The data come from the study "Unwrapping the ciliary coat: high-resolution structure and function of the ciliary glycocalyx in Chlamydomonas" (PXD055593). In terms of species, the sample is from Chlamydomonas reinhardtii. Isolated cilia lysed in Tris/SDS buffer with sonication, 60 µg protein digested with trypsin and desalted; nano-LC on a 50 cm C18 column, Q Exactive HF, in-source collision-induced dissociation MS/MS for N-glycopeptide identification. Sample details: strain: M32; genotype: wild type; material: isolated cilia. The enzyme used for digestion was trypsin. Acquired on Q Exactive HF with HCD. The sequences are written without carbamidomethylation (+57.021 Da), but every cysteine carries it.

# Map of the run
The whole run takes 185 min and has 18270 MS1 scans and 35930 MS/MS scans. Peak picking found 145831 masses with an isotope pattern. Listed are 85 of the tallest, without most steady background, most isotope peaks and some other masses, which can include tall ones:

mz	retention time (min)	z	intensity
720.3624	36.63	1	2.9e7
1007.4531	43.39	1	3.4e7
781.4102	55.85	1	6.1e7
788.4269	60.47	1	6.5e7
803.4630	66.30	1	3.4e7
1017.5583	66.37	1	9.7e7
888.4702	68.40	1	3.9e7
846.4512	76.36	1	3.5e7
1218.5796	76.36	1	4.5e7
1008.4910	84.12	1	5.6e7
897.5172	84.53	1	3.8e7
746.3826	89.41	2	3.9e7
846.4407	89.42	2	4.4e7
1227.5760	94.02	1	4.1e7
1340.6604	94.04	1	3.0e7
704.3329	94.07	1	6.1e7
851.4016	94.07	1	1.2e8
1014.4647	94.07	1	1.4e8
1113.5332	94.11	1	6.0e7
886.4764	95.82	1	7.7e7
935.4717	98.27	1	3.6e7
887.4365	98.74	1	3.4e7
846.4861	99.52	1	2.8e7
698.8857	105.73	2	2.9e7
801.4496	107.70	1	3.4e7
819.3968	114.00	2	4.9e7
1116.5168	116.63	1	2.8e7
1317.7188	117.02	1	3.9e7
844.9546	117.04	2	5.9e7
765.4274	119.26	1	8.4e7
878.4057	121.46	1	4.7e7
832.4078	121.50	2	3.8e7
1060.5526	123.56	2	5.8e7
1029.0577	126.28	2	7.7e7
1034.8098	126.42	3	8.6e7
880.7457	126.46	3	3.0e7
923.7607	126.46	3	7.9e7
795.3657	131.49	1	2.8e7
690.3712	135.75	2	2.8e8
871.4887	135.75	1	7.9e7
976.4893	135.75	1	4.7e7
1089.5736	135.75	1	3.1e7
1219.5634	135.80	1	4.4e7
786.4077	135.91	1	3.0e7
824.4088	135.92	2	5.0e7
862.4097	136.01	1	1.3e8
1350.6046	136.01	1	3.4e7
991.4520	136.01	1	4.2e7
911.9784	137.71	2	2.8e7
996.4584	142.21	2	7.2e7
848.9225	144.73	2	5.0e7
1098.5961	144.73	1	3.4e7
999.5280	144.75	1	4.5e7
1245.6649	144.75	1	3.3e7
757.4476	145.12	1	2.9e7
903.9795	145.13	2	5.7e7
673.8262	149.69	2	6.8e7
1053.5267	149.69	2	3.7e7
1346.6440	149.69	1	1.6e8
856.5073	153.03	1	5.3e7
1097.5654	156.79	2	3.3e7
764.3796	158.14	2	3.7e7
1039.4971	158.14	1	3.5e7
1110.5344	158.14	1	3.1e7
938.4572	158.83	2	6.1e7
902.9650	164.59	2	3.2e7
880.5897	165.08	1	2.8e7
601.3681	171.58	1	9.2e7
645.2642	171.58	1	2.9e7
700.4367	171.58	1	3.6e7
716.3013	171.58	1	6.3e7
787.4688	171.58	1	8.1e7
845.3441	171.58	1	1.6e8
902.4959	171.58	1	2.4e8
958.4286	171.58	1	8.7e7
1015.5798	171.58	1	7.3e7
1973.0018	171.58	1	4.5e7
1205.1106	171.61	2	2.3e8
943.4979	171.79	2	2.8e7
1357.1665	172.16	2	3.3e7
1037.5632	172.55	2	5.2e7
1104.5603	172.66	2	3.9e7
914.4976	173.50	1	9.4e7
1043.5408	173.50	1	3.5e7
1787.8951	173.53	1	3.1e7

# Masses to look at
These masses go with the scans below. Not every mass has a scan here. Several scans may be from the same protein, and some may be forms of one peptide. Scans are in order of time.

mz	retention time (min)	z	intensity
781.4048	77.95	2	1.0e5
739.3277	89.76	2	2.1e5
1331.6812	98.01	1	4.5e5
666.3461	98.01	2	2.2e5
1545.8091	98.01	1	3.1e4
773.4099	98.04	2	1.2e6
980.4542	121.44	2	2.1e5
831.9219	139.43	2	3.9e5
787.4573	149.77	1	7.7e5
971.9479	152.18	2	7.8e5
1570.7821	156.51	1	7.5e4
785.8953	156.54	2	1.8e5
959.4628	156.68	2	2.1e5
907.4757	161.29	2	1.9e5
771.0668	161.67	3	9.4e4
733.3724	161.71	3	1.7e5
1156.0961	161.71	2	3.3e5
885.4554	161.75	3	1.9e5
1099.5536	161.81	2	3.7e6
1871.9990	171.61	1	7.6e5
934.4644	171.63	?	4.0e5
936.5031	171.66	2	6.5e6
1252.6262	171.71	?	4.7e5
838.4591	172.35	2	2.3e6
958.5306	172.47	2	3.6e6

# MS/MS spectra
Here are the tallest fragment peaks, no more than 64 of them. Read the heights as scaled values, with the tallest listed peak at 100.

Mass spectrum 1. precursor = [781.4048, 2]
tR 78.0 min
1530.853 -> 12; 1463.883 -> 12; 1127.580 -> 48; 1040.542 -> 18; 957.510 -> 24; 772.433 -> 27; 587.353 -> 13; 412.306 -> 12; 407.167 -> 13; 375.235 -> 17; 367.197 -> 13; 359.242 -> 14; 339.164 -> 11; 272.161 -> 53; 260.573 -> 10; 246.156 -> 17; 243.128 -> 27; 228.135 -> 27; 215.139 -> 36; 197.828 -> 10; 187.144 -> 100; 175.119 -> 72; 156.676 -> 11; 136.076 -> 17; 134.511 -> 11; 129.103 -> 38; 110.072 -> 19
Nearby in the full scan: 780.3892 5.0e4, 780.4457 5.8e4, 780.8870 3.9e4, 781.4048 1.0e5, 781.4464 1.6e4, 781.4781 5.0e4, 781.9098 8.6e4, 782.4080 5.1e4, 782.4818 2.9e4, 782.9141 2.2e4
ID: TLGVSM[+15.9949]GQGQEVIAR
Match confidence: 99%
From: Dynein gamma chain, flagellar outer arm (ODA2, Q39575)
Ions assigned:
y1	175.119
y2	246.156
y3	359.242
y5	587.353
y7	772.433
y9	957.510
b2	215.139
b3	272.161
y11-CH4SO	1127.580
a2	187.144

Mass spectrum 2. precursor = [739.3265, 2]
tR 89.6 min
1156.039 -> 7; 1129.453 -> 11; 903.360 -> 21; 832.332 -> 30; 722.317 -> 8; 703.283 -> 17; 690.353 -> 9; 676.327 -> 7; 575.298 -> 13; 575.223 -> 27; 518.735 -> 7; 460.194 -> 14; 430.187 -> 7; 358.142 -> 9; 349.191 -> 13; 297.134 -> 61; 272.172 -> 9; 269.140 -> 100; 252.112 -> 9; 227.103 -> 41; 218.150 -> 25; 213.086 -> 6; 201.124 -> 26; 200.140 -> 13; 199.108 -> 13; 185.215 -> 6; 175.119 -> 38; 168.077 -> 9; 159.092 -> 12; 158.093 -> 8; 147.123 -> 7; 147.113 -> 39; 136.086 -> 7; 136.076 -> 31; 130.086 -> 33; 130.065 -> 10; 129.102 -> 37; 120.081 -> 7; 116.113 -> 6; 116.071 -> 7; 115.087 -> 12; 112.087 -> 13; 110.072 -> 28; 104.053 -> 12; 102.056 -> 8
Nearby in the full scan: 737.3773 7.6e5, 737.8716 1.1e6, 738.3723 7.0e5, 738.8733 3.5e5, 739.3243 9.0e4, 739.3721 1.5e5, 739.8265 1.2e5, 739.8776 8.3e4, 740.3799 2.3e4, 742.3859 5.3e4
ID: QWYDQEAPE[-18.0106]MAK
Match confidence: 35%
Not ruled out: QWYDQE[-18.0106]APEMAK (confidence 25%); QWYD[-18.0106]QEAPEMAK (confidence 25%)
Positional isomers that this scan does not fully resolve.
From: Dynein gamma chain, flagellar outer arm (ODA2, Q39575)
Ions assigned (top candidate):
y1	147.113
y2	218.150
y3	349.191
b9	1129.453
y1-H2O	129.102
y1-NH3	130.086
y2-H2O	200.140
y2-NH3	201.124
b2-H2O	297.134
b3-H2O	460.194
b4-H2O	575.223
b5-H2O	703.283
b6-H2O	832.332
b7-H2O	903.360
imm(E)	102.056
imm(M)	104.053
imm(Y)	136.076
imm(W)	159.092

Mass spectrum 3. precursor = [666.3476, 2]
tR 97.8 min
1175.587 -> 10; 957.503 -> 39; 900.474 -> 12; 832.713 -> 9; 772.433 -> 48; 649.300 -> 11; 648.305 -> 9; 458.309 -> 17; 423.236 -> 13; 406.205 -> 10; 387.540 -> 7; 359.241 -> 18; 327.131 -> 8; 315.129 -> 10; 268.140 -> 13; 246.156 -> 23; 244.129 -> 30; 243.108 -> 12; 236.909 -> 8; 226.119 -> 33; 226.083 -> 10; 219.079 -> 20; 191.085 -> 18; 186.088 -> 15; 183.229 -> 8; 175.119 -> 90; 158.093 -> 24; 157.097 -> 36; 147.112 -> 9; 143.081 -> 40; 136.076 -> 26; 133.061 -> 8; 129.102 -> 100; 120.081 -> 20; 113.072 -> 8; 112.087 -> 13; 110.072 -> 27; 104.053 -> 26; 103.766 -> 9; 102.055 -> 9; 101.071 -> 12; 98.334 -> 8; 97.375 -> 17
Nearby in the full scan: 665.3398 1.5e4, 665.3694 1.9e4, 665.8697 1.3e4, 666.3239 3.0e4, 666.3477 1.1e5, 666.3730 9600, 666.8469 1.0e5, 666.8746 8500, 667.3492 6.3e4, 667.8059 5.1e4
Compared with scan 1, the neutral mass is about 230.11 Da lighter. Shared peaks include scan 1's y1, y2, y3, y7 and y9.
ID: GVSMGQGQEVIAR
Match confidence: 99%
From: Dynein gamma chain, flagellar outer arm (ODA2, Q39575)
Ions assigned:
y1	175.119
y2	246.156
y3	359.241
y4	458.309
y7	772.433
y9	957.503
y11	1175.587
b2	157.097
b3	244.129
y1-NH3	158.093
b3-H2O	226.119
a2	129.102
GQ internal	186.088
SM-CO internal	191.085
SM internal	219.079
GQG internal	243.108
GQE internal	315.129
imm(Q)	101.071
imm(E)	102.055
imm(M)	104.053
imm(R-NH3)	112.087

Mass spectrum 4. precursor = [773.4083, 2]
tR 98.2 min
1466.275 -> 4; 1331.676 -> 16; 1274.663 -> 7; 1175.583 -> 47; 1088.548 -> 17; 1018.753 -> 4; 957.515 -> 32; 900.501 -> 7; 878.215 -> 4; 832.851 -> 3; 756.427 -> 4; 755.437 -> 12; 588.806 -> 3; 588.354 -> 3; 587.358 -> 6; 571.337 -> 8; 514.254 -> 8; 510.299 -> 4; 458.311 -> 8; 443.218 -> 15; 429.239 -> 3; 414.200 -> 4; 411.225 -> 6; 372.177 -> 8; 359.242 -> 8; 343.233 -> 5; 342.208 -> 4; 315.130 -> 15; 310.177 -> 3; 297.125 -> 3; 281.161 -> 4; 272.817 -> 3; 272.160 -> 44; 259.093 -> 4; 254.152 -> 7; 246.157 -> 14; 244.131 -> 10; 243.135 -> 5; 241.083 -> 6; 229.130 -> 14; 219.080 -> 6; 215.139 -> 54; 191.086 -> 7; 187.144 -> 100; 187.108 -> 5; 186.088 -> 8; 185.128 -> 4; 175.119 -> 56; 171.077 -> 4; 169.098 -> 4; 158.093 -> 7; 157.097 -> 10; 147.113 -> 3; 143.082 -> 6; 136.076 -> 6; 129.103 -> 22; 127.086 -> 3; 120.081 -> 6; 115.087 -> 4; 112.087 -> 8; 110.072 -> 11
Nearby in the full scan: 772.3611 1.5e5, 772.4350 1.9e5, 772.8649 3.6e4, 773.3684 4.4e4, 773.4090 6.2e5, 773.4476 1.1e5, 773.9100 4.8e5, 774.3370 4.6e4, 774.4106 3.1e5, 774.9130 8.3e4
Against scan 1, this peptide measures about 15.99 Da lighter. Recurring here: that scan's b2, b3, y1, y2, y3, y5 and y9.
ID: TLGVSMGQGQEVIAR
Match confidence: 99%
From: Dynein gamma chain, flagellar outer arm (ODA2, Q39575)
Ions assigned:
y1	175.119
y2	246.157
y3	359.242
y4	458.311
y5	587.358
y8	900.501
y9	957.515
y10	1088.548
y11	1175.583
y12	1274.663
y13	1331.676
b2	215.139
b3	272.160
y1-NH3	158.093
y2-NH3	229.130
y3-NH3	342.208
b3-H2O	254.152
a2	187.144
GV-CO internal	129.103
GV internal	157.097
VS-H2O internal	169.098
IA internal	185.128
GQ internal	186.088
VS internal	187.108
SM-CO internal	191.086
SM internal	219.080
GVS internal	244.131
GQE internal	315.130
GQEV internal	414.200
imm(R-NH3)	112.087

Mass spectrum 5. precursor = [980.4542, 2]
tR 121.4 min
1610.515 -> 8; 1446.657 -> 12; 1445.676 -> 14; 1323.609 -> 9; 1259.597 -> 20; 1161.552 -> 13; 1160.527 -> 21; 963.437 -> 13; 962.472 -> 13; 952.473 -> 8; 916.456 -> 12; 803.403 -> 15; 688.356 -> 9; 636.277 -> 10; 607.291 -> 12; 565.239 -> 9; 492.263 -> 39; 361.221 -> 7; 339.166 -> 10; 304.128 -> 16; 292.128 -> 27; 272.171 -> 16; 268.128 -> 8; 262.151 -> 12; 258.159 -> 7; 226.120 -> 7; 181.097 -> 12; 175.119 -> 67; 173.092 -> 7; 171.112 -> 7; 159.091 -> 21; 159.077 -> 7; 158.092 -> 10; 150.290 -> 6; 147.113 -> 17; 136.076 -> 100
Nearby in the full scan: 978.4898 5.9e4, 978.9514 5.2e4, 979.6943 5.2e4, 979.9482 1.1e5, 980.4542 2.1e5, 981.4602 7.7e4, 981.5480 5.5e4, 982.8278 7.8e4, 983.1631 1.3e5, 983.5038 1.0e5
ID: ASYQWVNQDM[+15.9949]LDMVSR at M+1
Match confidence: 85%
From: Dynein gamma chain, flagellar outer arm (ODA2, Q39575)
Ions assigned:
y1	175.119
y2	262.151
y3	361.221
y4	492.263
y5	607.291
y11	1323.609
b2	159.077
b5	636.277
y1-NH3	158.092
b3-H2O	304.128
YQ internal	292.128
SYQW internal	565.239
imm(Y)	136.076
imm(W)	159.091

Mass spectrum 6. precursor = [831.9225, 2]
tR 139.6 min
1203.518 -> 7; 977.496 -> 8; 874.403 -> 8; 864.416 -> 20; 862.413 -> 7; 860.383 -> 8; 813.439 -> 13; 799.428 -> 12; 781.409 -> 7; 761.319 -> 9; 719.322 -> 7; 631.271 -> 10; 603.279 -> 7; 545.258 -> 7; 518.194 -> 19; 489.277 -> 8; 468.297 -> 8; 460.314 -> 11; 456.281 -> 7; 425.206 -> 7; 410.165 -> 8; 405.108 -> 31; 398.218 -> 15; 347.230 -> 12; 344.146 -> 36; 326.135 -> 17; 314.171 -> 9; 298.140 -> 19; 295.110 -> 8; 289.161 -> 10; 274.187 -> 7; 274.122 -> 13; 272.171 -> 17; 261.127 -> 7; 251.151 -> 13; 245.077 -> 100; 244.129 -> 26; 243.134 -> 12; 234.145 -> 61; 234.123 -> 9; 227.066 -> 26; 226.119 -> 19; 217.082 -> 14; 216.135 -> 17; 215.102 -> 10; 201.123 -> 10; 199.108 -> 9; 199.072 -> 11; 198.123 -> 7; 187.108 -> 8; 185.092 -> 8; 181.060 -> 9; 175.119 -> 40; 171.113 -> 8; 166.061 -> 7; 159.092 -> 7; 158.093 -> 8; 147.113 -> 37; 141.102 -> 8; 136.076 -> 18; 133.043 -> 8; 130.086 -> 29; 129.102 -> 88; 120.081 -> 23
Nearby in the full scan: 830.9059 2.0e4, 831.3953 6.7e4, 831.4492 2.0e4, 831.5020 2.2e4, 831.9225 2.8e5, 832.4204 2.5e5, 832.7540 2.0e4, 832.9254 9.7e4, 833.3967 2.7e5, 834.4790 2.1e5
ID: EDVVDKICEDLLSK
Match confidence: 99%
From: Dynein gamma chain, flagellar outer arm (ODA2, Q39575)
Ions assigned:
y1	147.113
y2	234.145
y3	347.230
y4	460.314
y7	864.416
y8	977.496
b2	245.077
b3	344.146
b7	799.428
b10	1203.518
y1-H2O	129.102
y1-NH3	130.086
y2-H2O	216.135
b2-H2O	227.066
b3-H2O	326.135
b4-H2O	425.206
b7-H2O	781.409
a2	217.082
DV-CO internal	187.108
LS internal	201.123
DV internal	215.102
DK internal	244.129
IC internal	274.122
DVV internal	314.171
CED internal	405.108
VDKI internal	456.281
ICED internal	518.194
imm(C(cam))	133.043

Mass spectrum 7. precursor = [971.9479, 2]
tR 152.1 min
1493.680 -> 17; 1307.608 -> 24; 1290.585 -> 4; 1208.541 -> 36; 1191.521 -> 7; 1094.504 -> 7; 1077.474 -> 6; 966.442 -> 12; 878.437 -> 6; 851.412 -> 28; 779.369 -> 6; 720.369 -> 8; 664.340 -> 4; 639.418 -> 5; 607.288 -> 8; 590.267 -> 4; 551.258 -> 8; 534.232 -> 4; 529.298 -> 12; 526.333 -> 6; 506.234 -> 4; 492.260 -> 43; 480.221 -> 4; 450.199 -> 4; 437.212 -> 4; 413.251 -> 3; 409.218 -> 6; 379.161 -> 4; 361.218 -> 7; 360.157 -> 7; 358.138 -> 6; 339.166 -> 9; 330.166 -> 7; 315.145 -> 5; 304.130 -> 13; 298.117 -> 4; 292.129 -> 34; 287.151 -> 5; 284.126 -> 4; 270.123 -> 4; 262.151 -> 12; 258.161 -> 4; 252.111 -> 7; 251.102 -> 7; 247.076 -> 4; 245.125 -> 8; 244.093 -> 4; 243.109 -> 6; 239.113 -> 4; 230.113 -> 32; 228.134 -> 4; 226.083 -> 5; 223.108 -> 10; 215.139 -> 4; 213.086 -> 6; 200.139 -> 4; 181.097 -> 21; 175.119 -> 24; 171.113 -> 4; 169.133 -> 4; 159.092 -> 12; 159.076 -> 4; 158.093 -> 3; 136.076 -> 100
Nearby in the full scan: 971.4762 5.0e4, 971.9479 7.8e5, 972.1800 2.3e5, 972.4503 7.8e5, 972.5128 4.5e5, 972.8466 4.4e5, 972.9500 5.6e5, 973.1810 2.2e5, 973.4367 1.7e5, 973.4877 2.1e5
ID: ASYQWVNQDMLDMVSR
Match confidence: 99%
From: Dynein gamma chain, flagellar outer arm (ODA2, Q39575)
Ions assigned:
y1	175.119
y2	262.151
y3	361.218
y4	492.260
y5	607.288
y6	720.369
y7	851.412
y8	966.442
y9	1094.504
y10	1208.541
y11	1307.608
y12	1493.680
b2	159.076
b4	450.199
y1-NH3	158.093
y2-NH3	245.125
y9-NH3	1077.474
y10-NH3	1191.521
y11-NH3	1290.585
b3-H2O	304.130
SY-CO internal	223.108
NQ internal	243.109
QD internal	244.093
DM internal	247.076
SY internal	251.102
QW-CO internal	287.151
YQ internal	292.129
QW internal	315.145
NQD internal	358.138
DML internal	360.157
SYQ internal	379.161
imm(Y)	136.076
imm(W)	159.092

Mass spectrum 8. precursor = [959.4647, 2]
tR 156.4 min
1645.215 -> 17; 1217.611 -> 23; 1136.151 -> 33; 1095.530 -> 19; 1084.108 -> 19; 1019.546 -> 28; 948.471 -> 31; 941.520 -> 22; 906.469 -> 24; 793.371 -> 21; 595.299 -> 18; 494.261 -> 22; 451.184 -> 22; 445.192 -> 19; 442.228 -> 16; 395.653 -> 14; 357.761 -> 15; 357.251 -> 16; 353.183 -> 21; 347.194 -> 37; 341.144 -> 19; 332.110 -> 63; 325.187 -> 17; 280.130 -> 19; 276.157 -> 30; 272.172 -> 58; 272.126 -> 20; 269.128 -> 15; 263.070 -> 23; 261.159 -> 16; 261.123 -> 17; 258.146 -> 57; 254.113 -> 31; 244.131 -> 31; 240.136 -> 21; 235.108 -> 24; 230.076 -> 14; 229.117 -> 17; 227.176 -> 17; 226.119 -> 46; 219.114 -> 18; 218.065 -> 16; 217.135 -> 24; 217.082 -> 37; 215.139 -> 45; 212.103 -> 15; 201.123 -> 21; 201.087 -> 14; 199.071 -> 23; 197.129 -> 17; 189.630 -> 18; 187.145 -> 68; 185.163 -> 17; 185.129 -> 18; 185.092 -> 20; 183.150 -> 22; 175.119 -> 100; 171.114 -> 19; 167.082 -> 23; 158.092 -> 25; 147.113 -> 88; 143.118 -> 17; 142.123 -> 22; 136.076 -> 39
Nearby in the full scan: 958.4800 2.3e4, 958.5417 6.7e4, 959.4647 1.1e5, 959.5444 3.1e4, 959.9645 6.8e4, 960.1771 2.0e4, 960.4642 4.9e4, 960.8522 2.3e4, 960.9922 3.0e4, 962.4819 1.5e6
ID: ITDDFDKLLM[+15.9949]DTFAEK
Match confidence: 99%
From: Dynein gamma chain, flagellar outer arm (ODA2, Q39575)
Ions assigned:
y1	147.113
y2	276.157
y3	347.194
y4	494.261
y5	595.299
b2	215.139
b4	445.192
b8	948.471
y2-H2O	258.146
y7-CH4SO	793.371
y9-CH4SO	1019.546
b2-H2O	197.129
a2	187.145
TDD internal	332.110

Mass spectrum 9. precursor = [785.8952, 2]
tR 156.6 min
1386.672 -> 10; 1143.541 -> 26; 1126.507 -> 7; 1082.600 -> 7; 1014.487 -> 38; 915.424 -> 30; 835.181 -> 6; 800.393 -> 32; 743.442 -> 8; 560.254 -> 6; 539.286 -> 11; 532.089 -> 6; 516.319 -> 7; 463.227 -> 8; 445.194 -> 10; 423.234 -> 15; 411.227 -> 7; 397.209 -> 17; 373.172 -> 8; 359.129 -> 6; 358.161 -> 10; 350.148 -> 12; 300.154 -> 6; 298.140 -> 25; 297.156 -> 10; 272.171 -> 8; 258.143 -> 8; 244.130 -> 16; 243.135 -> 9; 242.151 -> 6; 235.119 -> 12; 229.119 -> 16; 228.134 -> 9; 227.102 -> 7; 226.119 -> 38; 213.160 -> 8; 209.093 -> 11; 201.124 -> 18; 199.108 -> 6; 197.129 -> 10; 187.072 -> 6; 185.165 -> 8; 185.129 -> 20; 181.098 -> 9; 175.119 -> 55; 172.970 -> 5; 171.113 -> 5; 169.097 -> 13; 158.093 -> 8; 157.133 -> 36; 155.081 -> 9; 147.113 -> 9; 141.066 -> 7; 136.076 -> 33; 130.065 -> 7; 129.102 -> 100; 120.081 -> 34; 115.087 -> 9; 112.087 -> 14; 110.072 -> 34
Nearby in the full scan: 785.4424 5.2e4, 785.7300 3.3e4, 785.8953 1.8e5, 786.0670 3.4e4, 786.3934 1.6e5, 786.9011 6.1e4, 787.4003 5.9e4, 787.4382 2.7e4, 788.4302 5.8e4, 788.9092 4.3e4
ID: LADKEVDFTETFR
Match confidence: 99%
From: Dynein gamma chain, flagellar outer arm (ODA2, Q39575)
Ions assigned:
y1	175.119
y3	423.234
y6	800.393
y7	915.424
y8	1014.487
y9	1143.541
y11	1386.672
b2	185.129
b3	300.154
y1-NH3	158.093
y9-NH3	1126.507
b4-NH3	411.227
b5-H2O	539.286
a2	157.133
DKE internal	373.172
imm(R-NH3)	112.087
imm(F)	120.081

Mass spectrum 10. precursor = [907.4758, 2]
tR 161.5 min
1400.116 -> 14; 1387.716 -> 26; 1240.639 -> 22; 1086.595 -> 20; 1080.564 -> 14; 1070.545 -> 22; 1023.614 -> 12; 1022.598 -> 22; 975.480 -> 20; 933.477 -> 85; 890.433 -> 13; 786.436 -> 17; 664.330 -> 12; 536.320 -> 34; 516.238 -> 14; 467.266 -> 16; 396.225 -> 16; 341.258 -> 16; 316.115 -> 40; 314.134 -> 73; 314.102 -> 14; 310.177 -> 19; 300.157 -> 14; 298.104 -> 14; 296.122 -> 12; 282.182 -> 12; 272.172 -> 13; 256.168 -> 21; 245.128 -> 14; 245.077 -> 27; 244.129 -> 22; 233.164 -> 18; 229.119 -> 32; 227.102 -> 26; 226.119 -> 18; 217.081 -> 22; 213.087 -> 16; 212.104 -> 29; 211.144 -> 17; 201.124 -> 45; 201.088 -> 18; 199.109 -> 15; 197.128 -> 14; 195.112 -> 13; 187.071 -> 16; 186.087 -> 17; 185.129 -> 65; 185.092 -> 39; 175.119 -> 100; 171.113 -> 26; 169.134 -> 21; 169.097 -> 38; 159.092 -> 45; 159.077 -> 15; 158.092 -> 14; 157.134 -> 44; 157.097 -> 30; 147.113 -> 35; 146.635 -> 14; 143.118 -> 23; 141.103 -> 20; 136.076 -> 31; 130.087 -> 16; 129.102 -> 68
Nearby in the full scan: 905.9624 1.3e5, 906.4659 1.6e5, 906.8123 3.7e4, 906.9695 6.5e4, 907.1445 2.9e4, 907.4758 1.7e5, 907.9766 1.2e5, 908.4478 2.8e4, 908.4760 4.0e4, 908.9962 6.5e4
ID: SPEIFGLHPNADITFR
Match confidence: 99%
From: Dynein gamma chain, flagellar outer arm (ODA2, Q39575)
Ions assigned:
y1	175.119
y4	536.320
y8	933.477
y9	1070.545
y11	1240.639
y12	1387.716
b2	185.092
b3	314.134
y1-NH3	158.092
b3-H2O	296.122
a2	157.097
ADI internal	300.157

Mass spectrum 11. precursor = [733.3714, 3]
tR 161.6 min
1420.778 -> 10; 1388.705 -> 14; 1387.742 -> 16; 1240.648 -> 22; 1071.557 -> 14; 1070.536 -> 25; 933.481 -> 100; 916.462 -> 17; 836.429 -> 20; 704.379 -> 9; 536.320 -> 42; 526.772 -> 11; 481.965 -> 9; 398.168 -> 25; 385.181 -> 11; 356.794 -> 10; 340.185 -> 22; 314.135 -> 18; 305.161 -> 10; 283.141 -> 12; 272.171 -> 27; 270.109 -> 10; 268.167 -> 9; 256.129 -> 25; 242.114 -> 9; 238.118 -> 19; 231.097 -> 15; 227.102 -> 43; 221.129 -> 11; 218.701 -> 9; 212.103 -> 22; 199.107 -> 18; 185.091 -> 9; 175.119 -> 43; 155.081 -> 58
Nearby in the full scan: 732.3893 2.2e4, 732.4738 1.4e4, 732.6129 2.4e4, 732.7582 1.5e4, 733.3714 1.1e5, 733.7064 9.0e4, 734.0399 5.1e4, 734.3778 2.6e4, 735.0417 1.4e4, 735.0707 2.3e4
Against scan 10, this peptide measures about 384.16 Da heavier. Recurring here: scan 10's y1, y4, y8, y9 and y11.
ID: PGTESPEIFGLHPNADITFR
Match confidence: 90%
From: Dynein gamma chain, flagellar outer arm (ODA2, Q39575)
Ions assigned:
y1	175.119
y4	536.320
y7	836.429
y8	933.481
y9	1070.536
y11	1240.648
b2	155.081
b3	256.129
y2-NH3	305.161
y6-H2O	704.379
y8-NH3	916.462
y9-H2O²⁺	526.772
b3-H2O	238.118
SP internal	185.091
PE-CO internal	199.107
PN internal	212.103
PE internal	227.102
TE internal	231.097
PNA internal	283.141
ESP internal	314.135
PEI internal	340.185
PNAD internal	398.168

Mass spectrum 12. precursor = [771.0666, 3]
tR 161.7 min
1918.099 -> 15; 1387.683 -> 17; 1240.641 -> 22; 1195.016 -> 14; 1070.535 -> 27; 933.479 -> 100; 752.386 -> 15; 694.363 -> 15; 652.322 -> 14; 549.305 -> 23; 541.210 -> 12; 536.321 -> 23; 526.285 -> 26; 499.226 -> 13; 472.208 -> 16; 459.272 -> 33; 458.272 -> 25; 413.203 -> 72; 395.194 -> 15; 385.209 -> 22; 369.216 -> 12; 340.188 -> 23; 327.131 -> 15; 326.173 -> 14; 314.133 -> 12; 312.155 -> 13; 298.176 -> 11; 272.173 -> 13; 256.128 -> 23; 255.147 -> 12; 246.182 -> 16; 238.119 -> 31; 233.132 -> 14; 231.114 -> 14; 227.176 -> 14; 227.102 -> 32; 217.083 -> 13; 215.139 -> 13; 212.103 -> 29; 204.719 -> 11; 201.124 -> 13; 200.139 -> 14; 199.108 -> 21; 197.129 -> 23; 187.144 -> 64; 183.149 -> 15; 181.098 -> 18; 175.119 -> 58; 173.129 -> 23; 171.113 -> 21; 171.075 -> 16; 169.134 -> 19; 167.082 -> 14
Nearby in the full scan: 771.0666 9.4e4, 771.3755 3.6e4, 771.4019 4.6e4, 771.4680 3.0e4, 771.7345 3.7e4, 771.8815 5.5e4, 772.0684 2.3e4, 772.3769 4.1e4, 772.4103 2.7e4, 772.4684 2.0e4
Against scan 11, this peptide measures about 113.09 Da heavier. The peaks in common include that scan's y1, y4, y8, y9 and y11. Moved by the same mass: scan 11's b3 to 369.216 (b4 here).
ID: LPGTESPEIFGLHPNADITFR
Match confidence: 90%
From: Dynein gamma chain, flagellar outer arm (ODA2, Q39575)
Ions assigned:
y1	175.119
y4	536.321
y5²⁺	326.173
y8	933.479
y9	1070.535
y11	1240.641
y12²⁺	694.363
b4	369.216
a2	183.149
PGT-H2O internal	238.119
PGT internal	256.128
ESP internal	314.133
PEI internal	340.188
PGTES internal	472.208

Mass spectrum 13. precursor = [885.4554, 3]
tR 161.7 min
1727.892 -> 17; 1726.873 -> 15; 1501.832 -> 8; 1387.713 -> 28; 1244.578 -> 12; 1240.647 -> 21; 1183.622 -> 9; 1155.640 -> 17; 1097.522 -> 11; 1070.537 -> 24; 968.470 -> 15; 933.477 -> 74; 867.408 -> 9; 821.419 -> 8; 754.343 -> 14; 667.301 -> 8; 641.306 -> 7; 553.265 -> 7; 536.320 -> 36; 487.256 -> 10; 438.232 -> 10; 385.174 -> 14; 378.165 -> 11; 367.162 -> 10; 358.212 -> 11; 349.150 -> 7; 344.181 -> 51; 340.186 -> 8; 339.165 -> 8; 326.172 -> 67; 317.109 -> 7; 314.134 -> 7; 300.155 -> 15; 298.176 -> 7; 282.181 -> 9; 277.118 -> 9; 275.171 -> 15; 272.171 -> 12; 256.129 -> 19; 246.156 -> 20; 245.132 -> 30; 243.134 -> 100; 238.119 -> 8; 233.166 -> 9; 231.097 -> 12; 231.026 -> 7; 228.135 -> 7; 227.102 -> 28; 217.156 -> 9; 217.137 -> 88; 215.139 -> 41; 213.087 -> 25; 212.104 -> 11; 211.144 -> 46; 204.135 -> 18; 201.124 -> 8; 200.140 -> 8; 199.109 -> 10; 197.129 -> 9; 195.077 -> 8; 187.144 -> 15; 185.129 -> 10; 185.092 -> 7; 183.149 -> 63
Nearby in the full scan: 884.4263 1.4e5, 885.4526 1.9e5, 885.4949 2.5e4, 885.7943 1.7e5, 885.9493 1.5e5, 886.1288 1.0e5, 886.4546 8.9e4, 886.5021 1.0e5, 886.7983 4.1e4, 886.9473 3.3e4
Compared with scan 12, this peptide measures about 343.17 Da heavier. Recurring here: that scan's y4, y8, y9 and y11.
ID: IETLPGTESPEIFGLHPNADITFR
Match confidence: 90%
From: Dynein gamma chain, flagellar outer arm (ODA2, Q39575)
Ions assigned:
y4	536.320
y8	933.477
y9	1070.537
y10	1183.622
y11	1240.647
y12	1387.713
y15	1726.873
b2	243.134
b3	344.181
a2	215.139
PGT-H2O internal	238.119
PGT internal	256.129
ADI internal	300.155
ESP internal	314.134
PEI internal	340.186
PGTE internal	385.174
PEIF internal	487.256

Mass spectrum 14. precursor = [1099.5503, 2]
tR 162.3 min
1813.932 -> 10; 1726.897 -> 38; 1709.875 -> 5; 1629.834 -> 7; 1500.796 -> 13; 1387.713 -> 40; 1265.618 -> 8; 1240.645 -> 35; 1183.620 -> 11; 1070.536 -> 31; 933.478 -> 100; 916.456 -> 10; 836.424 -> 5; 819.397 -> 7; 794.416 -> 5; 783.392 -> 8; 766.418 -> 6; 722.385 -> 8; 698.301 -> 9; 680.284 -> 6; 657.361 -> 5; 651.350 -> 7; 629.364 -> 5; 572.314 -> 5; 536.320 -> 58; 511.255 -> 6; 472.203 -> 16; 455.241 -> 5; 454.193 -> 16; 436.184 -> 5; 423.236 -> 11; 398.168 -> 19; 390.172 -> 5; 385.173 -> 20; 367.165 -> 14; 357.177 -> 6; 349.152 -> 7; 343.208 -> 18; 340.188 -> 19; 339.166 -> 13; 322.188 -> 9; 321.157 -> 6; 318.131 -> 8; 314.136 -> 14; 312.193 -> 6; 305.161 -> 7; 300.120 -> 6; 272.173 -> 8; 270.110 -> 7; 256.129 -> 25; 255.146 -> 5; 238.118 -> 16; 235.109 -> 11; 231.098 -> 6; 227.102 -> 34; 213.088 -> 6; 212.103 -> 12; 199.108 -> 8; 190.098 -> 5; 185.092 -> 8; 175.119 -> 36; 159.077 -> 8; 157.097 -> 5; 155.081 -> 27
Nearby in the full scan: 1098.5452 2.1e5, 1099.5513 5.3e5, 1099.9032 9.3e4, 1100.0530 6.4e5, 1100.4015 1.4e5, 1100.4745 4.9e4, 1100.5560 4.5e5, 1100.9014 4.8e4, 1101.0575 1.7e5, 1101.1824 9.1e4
The same neutral mass as scan 11, at another charge. The peaks in common include scan 11's b2, b3, y1, y4, y7, y8, y9 and y11.
ID: PGTESPEIFGLHPNADITFR
Match confidence: 99%
From: Dynein gamma chain, flagellar outer arm (ODA2, Q39575)
Ions assigned:
y1	175.119
y2	322.188
y3	423.236
y4	536.320
y5	651.350
y6	722.385
y7	836.424
y8	933.478
y9	1070.536
y10	1183.620
y11	1240.645
y12	1387.713
y13	1500.796
y14	1629.834
y15	1726.897
y16	1813.932
b2	155.081
b3	256.129
b4	385.173
b5	472.203
b7	698.301
b12	1265.618
y2-NH3	305.161
y7-NH3	819.397
y8-NH3	916.456
y15-NH3	1709.875
b3-H2O	238.118
b4-H2O	367.165
b5-H2O	454.193
b7-H2O	680.284
a4	357.177
SP-CO internal	157.097
GT internal	159.077
SP internal	185.092
PE-CO internal	199.108
PN internal	212.103
TE-H2O internal	213.088
PE internal	227.102
TE internal	231.098
TES-H2O internal	300.120
ESP internal	314.136
TES internal	318.131
PEI internal	340.188
PNAD internal	398.168
FGLH internal	455.241
PNADI internal	511.255
PEIFGL internal	657.361

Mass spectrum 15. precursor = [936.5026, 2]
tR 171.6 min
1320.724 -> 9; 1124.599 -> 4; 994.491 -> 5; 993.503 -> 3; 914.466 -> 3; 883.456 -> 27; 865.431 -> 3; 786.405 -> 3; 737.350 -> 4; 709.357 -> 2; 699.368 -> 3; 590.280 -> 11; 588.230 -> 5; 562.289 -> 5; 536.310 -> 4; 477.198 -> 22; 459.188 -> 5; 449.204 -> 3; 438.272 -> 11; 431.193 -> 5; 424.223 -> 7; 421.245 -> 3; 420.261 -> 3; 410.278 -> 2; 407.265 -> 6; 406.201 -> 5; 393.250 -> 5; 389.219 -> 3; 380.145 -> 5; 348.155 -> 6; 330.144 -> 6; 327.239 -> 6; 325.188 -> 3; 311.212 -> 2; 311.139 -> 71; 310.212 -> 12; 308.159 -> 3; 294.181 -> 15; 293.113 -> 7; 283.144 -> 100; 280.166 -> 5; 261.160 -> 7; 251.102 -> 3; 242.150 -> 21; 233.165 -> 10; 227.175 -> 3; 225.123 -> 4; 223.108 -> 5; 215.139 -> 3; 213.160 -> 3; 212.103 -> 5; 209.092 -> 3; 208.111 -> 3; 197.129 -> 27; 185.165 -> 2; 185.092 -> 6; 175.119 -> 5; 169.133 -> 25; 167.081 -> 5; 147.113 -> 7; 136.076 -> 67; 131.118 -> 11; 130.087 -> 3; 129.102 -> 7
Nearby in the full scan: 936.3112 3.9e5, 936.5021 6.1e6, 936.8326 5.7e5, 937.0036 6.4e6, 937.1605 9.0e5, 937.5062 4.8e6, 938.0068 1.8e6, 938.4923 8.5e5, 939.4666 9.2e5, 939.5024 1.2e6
ID: YFLQPVLQPSYELFK
Match confidence: 99%
From: Dynein gamma chain, flagellar outer arm (ODA2, Q39575)
Ions assigned:
y1	147.113
y2	294.181
y3	407.265
y4	536.310
y5	699.368
y6	786.405
y7	883.456
y9	1124.599
y11	1320.724
b2	311.139
b3	424.223
y1-H2O	129.102
y1-NH3	130.087
y8-H2O	993.503
y8-NH3	994.491
a2	283.144
PS-H2O internal	167.081
PV-CO internal	169.133
PS internal	185.092
VL-CO internal	185.165
PV internal	197.129
VL internal	213.160
SY-CO internal	223.108
FL-CO internal	233.165
LQ internal	242.150
SY internal	251.102
FL internal	261.160
YE internal	293.113
PVL internal	310.212
QPV internal	325.188
PSY-H2O internal	330.144
PSY internal	348.155
SYE internal	380.145
FLQ internal	389.219
YEL internal	406.201
LQPV internal	438.272
PSYE internal	477.198
PSYEL internal	590.280
PSYELF internal	737.350
imm(Y)	136.076

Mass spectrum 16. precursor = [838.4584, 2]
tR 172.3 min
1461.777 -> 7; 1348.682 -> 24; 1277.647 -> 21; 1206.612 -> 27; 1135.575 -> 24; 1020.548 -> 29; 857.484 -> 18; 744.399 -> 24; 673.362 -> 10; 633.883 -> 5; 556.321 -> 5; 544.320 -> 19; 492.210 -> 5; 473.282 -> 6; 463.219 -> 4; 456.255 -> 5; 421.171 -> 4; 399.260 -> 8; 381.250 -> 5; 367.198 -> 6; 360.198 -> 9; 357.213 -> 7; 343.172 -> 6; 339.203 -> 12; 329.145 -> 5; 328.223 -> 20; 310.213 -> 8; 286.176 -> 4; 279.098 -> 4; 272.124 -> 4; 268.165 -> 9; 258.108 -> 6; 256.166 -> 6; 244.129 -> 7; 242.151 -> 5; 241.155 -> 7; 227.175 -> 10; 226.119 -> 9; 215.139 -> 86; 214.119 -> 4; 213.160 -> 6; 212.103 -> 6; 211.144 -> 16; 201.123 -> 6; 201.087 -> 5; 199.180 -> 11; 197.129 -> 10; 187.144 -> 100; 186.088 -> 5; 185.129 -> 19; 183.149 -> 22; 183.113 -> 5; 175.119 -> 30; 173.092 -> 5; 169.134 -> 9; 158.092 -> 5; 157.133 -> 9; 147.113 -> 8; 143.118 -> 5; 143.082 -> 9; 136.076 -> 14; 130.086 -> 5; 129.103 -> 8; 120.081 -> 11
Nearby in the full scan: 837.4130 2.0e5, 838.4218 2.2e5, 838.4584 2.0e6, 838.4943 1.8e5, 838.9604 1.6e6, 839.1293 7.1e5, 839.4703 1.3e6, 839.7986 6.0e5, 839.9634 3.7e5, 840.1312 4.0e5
ID: TLIAAADYIAEALGQR
Match confidence: 99%
From: Dynein gamma chain, flagellar outer arm (ODA2, Q39575)
Ions assigned:
y1	175.119
y3	360.198
y4	473.282
y5	544.320
y6	673.362
y7	744.399
y8	857.484
y9	1020.548
y10	1135.575
y11	1206.612
y12	1277.647
y13	1348.682
y14	1461.777
b2	215.139
b3	328.223
b4	399.260
y1-NH3	158.092
y3-NH3	343.172
y4-NH3	456.255
b2-H2O	197.129
b3-H2O	310.213
b4-H2O	381.250
a2	187.144
AA internal	143.082
IA-CO internal	157.133
AE-CO internal	173.092
IA internal	185.129
GQ internal	186.088
LI-CO internal	199.180
AE internal	201.087
AAA internal	214.119
LI internal	227.175
ALG internal	242.151
IAA internal	256.166
AAD internal	258.108
AEA internal	272.124
DY internal	279.098
AAAD internal	329.145
AADY internal	421.171
ADYI internal	463.219
imm(Y)	136.076

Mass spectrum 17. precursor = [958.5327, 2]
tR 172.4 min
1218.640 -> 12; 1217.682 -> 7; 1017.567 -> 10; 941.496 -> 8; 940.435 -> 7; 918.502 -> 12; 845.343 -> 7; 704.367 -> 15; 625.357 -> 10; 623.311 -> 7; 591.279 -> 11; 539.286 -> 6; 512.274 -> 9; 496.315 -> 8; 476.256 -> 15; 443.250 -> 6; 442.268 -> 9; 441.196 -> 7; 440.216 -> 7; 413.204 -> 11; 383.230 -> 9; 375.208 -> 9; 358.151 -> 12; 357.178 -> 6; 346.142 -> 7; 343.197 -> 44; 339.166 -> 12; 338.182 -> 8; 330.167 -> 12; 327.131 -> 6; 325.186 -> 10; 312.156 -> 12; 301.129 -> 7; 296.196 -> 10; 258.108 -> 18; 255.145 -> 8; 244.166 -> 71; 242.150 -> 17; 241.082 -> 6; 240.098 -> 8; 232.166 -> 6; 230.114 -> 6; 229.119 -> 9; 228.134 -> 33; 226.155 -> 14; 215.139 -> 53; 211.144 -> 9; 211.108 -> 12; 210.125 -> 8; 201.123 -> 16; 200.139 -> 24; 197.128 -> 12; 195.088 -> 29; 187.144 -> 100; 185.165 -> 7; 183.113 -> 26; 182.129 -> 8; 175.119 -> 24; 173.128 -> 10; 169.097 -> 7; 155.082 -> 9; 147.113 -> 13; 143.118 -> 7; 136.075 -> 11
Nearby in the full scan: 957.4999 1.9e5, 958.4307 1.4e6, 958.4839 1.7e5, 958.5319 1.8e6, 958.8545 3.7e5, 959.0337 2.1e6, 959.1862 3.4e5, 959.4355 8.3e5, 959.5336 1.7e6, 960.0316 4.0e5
ID: TLQVQESIVTILDTMPK
Match confidence: 99%
From: Dynein gamma chain, flagellar outer arm (ODA2, Q39575)
Ions assigned:
y1	147.113
y2	244.166
y3	375.208
y4	476.256
y5	591.279
y6	704.367
y8	918.502
y9	1017.567
y11	1217.682
b2	215.139
b3	343.197
b4	442.268
y2-H2O	226.155
b2-H2O	197.128
b3-H2O	325.186
a2	187.144
SI-CO internal	173.128
SI-H2O internal	183.113
QV-CO internal	200.139
SI internal	201.123
QV internal	228.134
LD internal	229.119
QE-CO internal	230.114
QE-H2O internal	240.098
LQ internal	242.150
QE internal	258.108
ESI-H2O internal	312.156
ESI internal	330.167
VQE-H2O internal	339.166
VQE internal	357.178
TILD internal	443.250

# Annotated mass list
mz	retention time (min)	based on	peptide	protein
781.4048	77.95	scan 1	TLGVSM[+15.9949]GQGQEVIAR	ODA2
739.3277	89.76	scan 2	QWYDQEAPE[-18.0106]MAK (site uncertain)	ODA2
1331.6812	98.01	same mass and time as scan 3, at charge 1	GVSMGQGQEVIAR	ODA2
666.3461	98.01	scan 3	GVSMGQGQEVIAR	ODA2
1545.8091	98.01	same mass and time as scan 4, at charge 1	TLGVSMGQGQEVIAR	ODA2
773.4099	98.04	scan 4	TLGVSMGQGQEVIAR	ODA2
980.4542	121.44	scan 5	ASYQWVNQDM[+15.9949]LDMVSR at M+1	ODA2
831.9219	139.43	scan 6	EDVVDKICEDLLSK	ODA2
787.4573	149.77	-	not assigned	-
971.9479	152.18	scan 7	ASYQWVNQDMLDMVSR	ODA2
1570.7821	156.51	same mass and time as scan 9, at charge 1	LADKEVDFTETFR	ODA2
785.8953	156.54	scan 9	LADKEVDFTETFR	ODA2
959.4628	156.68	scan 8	ITDDFDKLLM[+15.9949]DTFAEK	ODA2
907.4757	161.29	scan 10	SPEIFGLHPNADITFR	ODA2
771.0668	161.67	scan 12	LPGTESPEIFGLHPNADITFR	ODA2
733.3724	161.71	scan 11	PGTESPEIFGLHPNADITFR	ODA2
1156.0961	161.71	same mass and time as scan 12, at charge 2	LPGTESPEIFGLHPNADITFR	ODA2
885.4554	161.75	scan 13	IETLPGTESPEIFGLHPNADITFR	ODA2
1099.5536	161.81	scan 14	PGTESPEIFGLHPNADITFR	ODA2
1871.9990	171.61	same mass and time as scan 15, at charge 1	YFLQPVLQPSYELFK	ODA2
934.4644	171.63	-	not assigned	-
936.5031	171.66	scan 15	YFLQPVLQPSYELFK	ODA2
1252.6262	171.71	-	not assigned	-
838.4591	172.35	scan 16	TLIAAADYIAEALGQR	ODA2
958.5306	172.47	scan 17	TLQVQESIVTILDTMPK	ODA2

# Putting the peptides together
- Scans 1, 2, 3, 4, 5, 6, 7, 8, 9, 10, 11, 12, 13, 14, 15, 16 and 17: 14 peptides of Dynein gamma chain, flagellar outer arm (ODA2, Q39575). These scans cover residues 3524-3536, 3817-3828, 3853-3868, 3916-3930, 4009-4024, 4102-4132, 4157-4197 and 4208-4221 of its 4485 residues.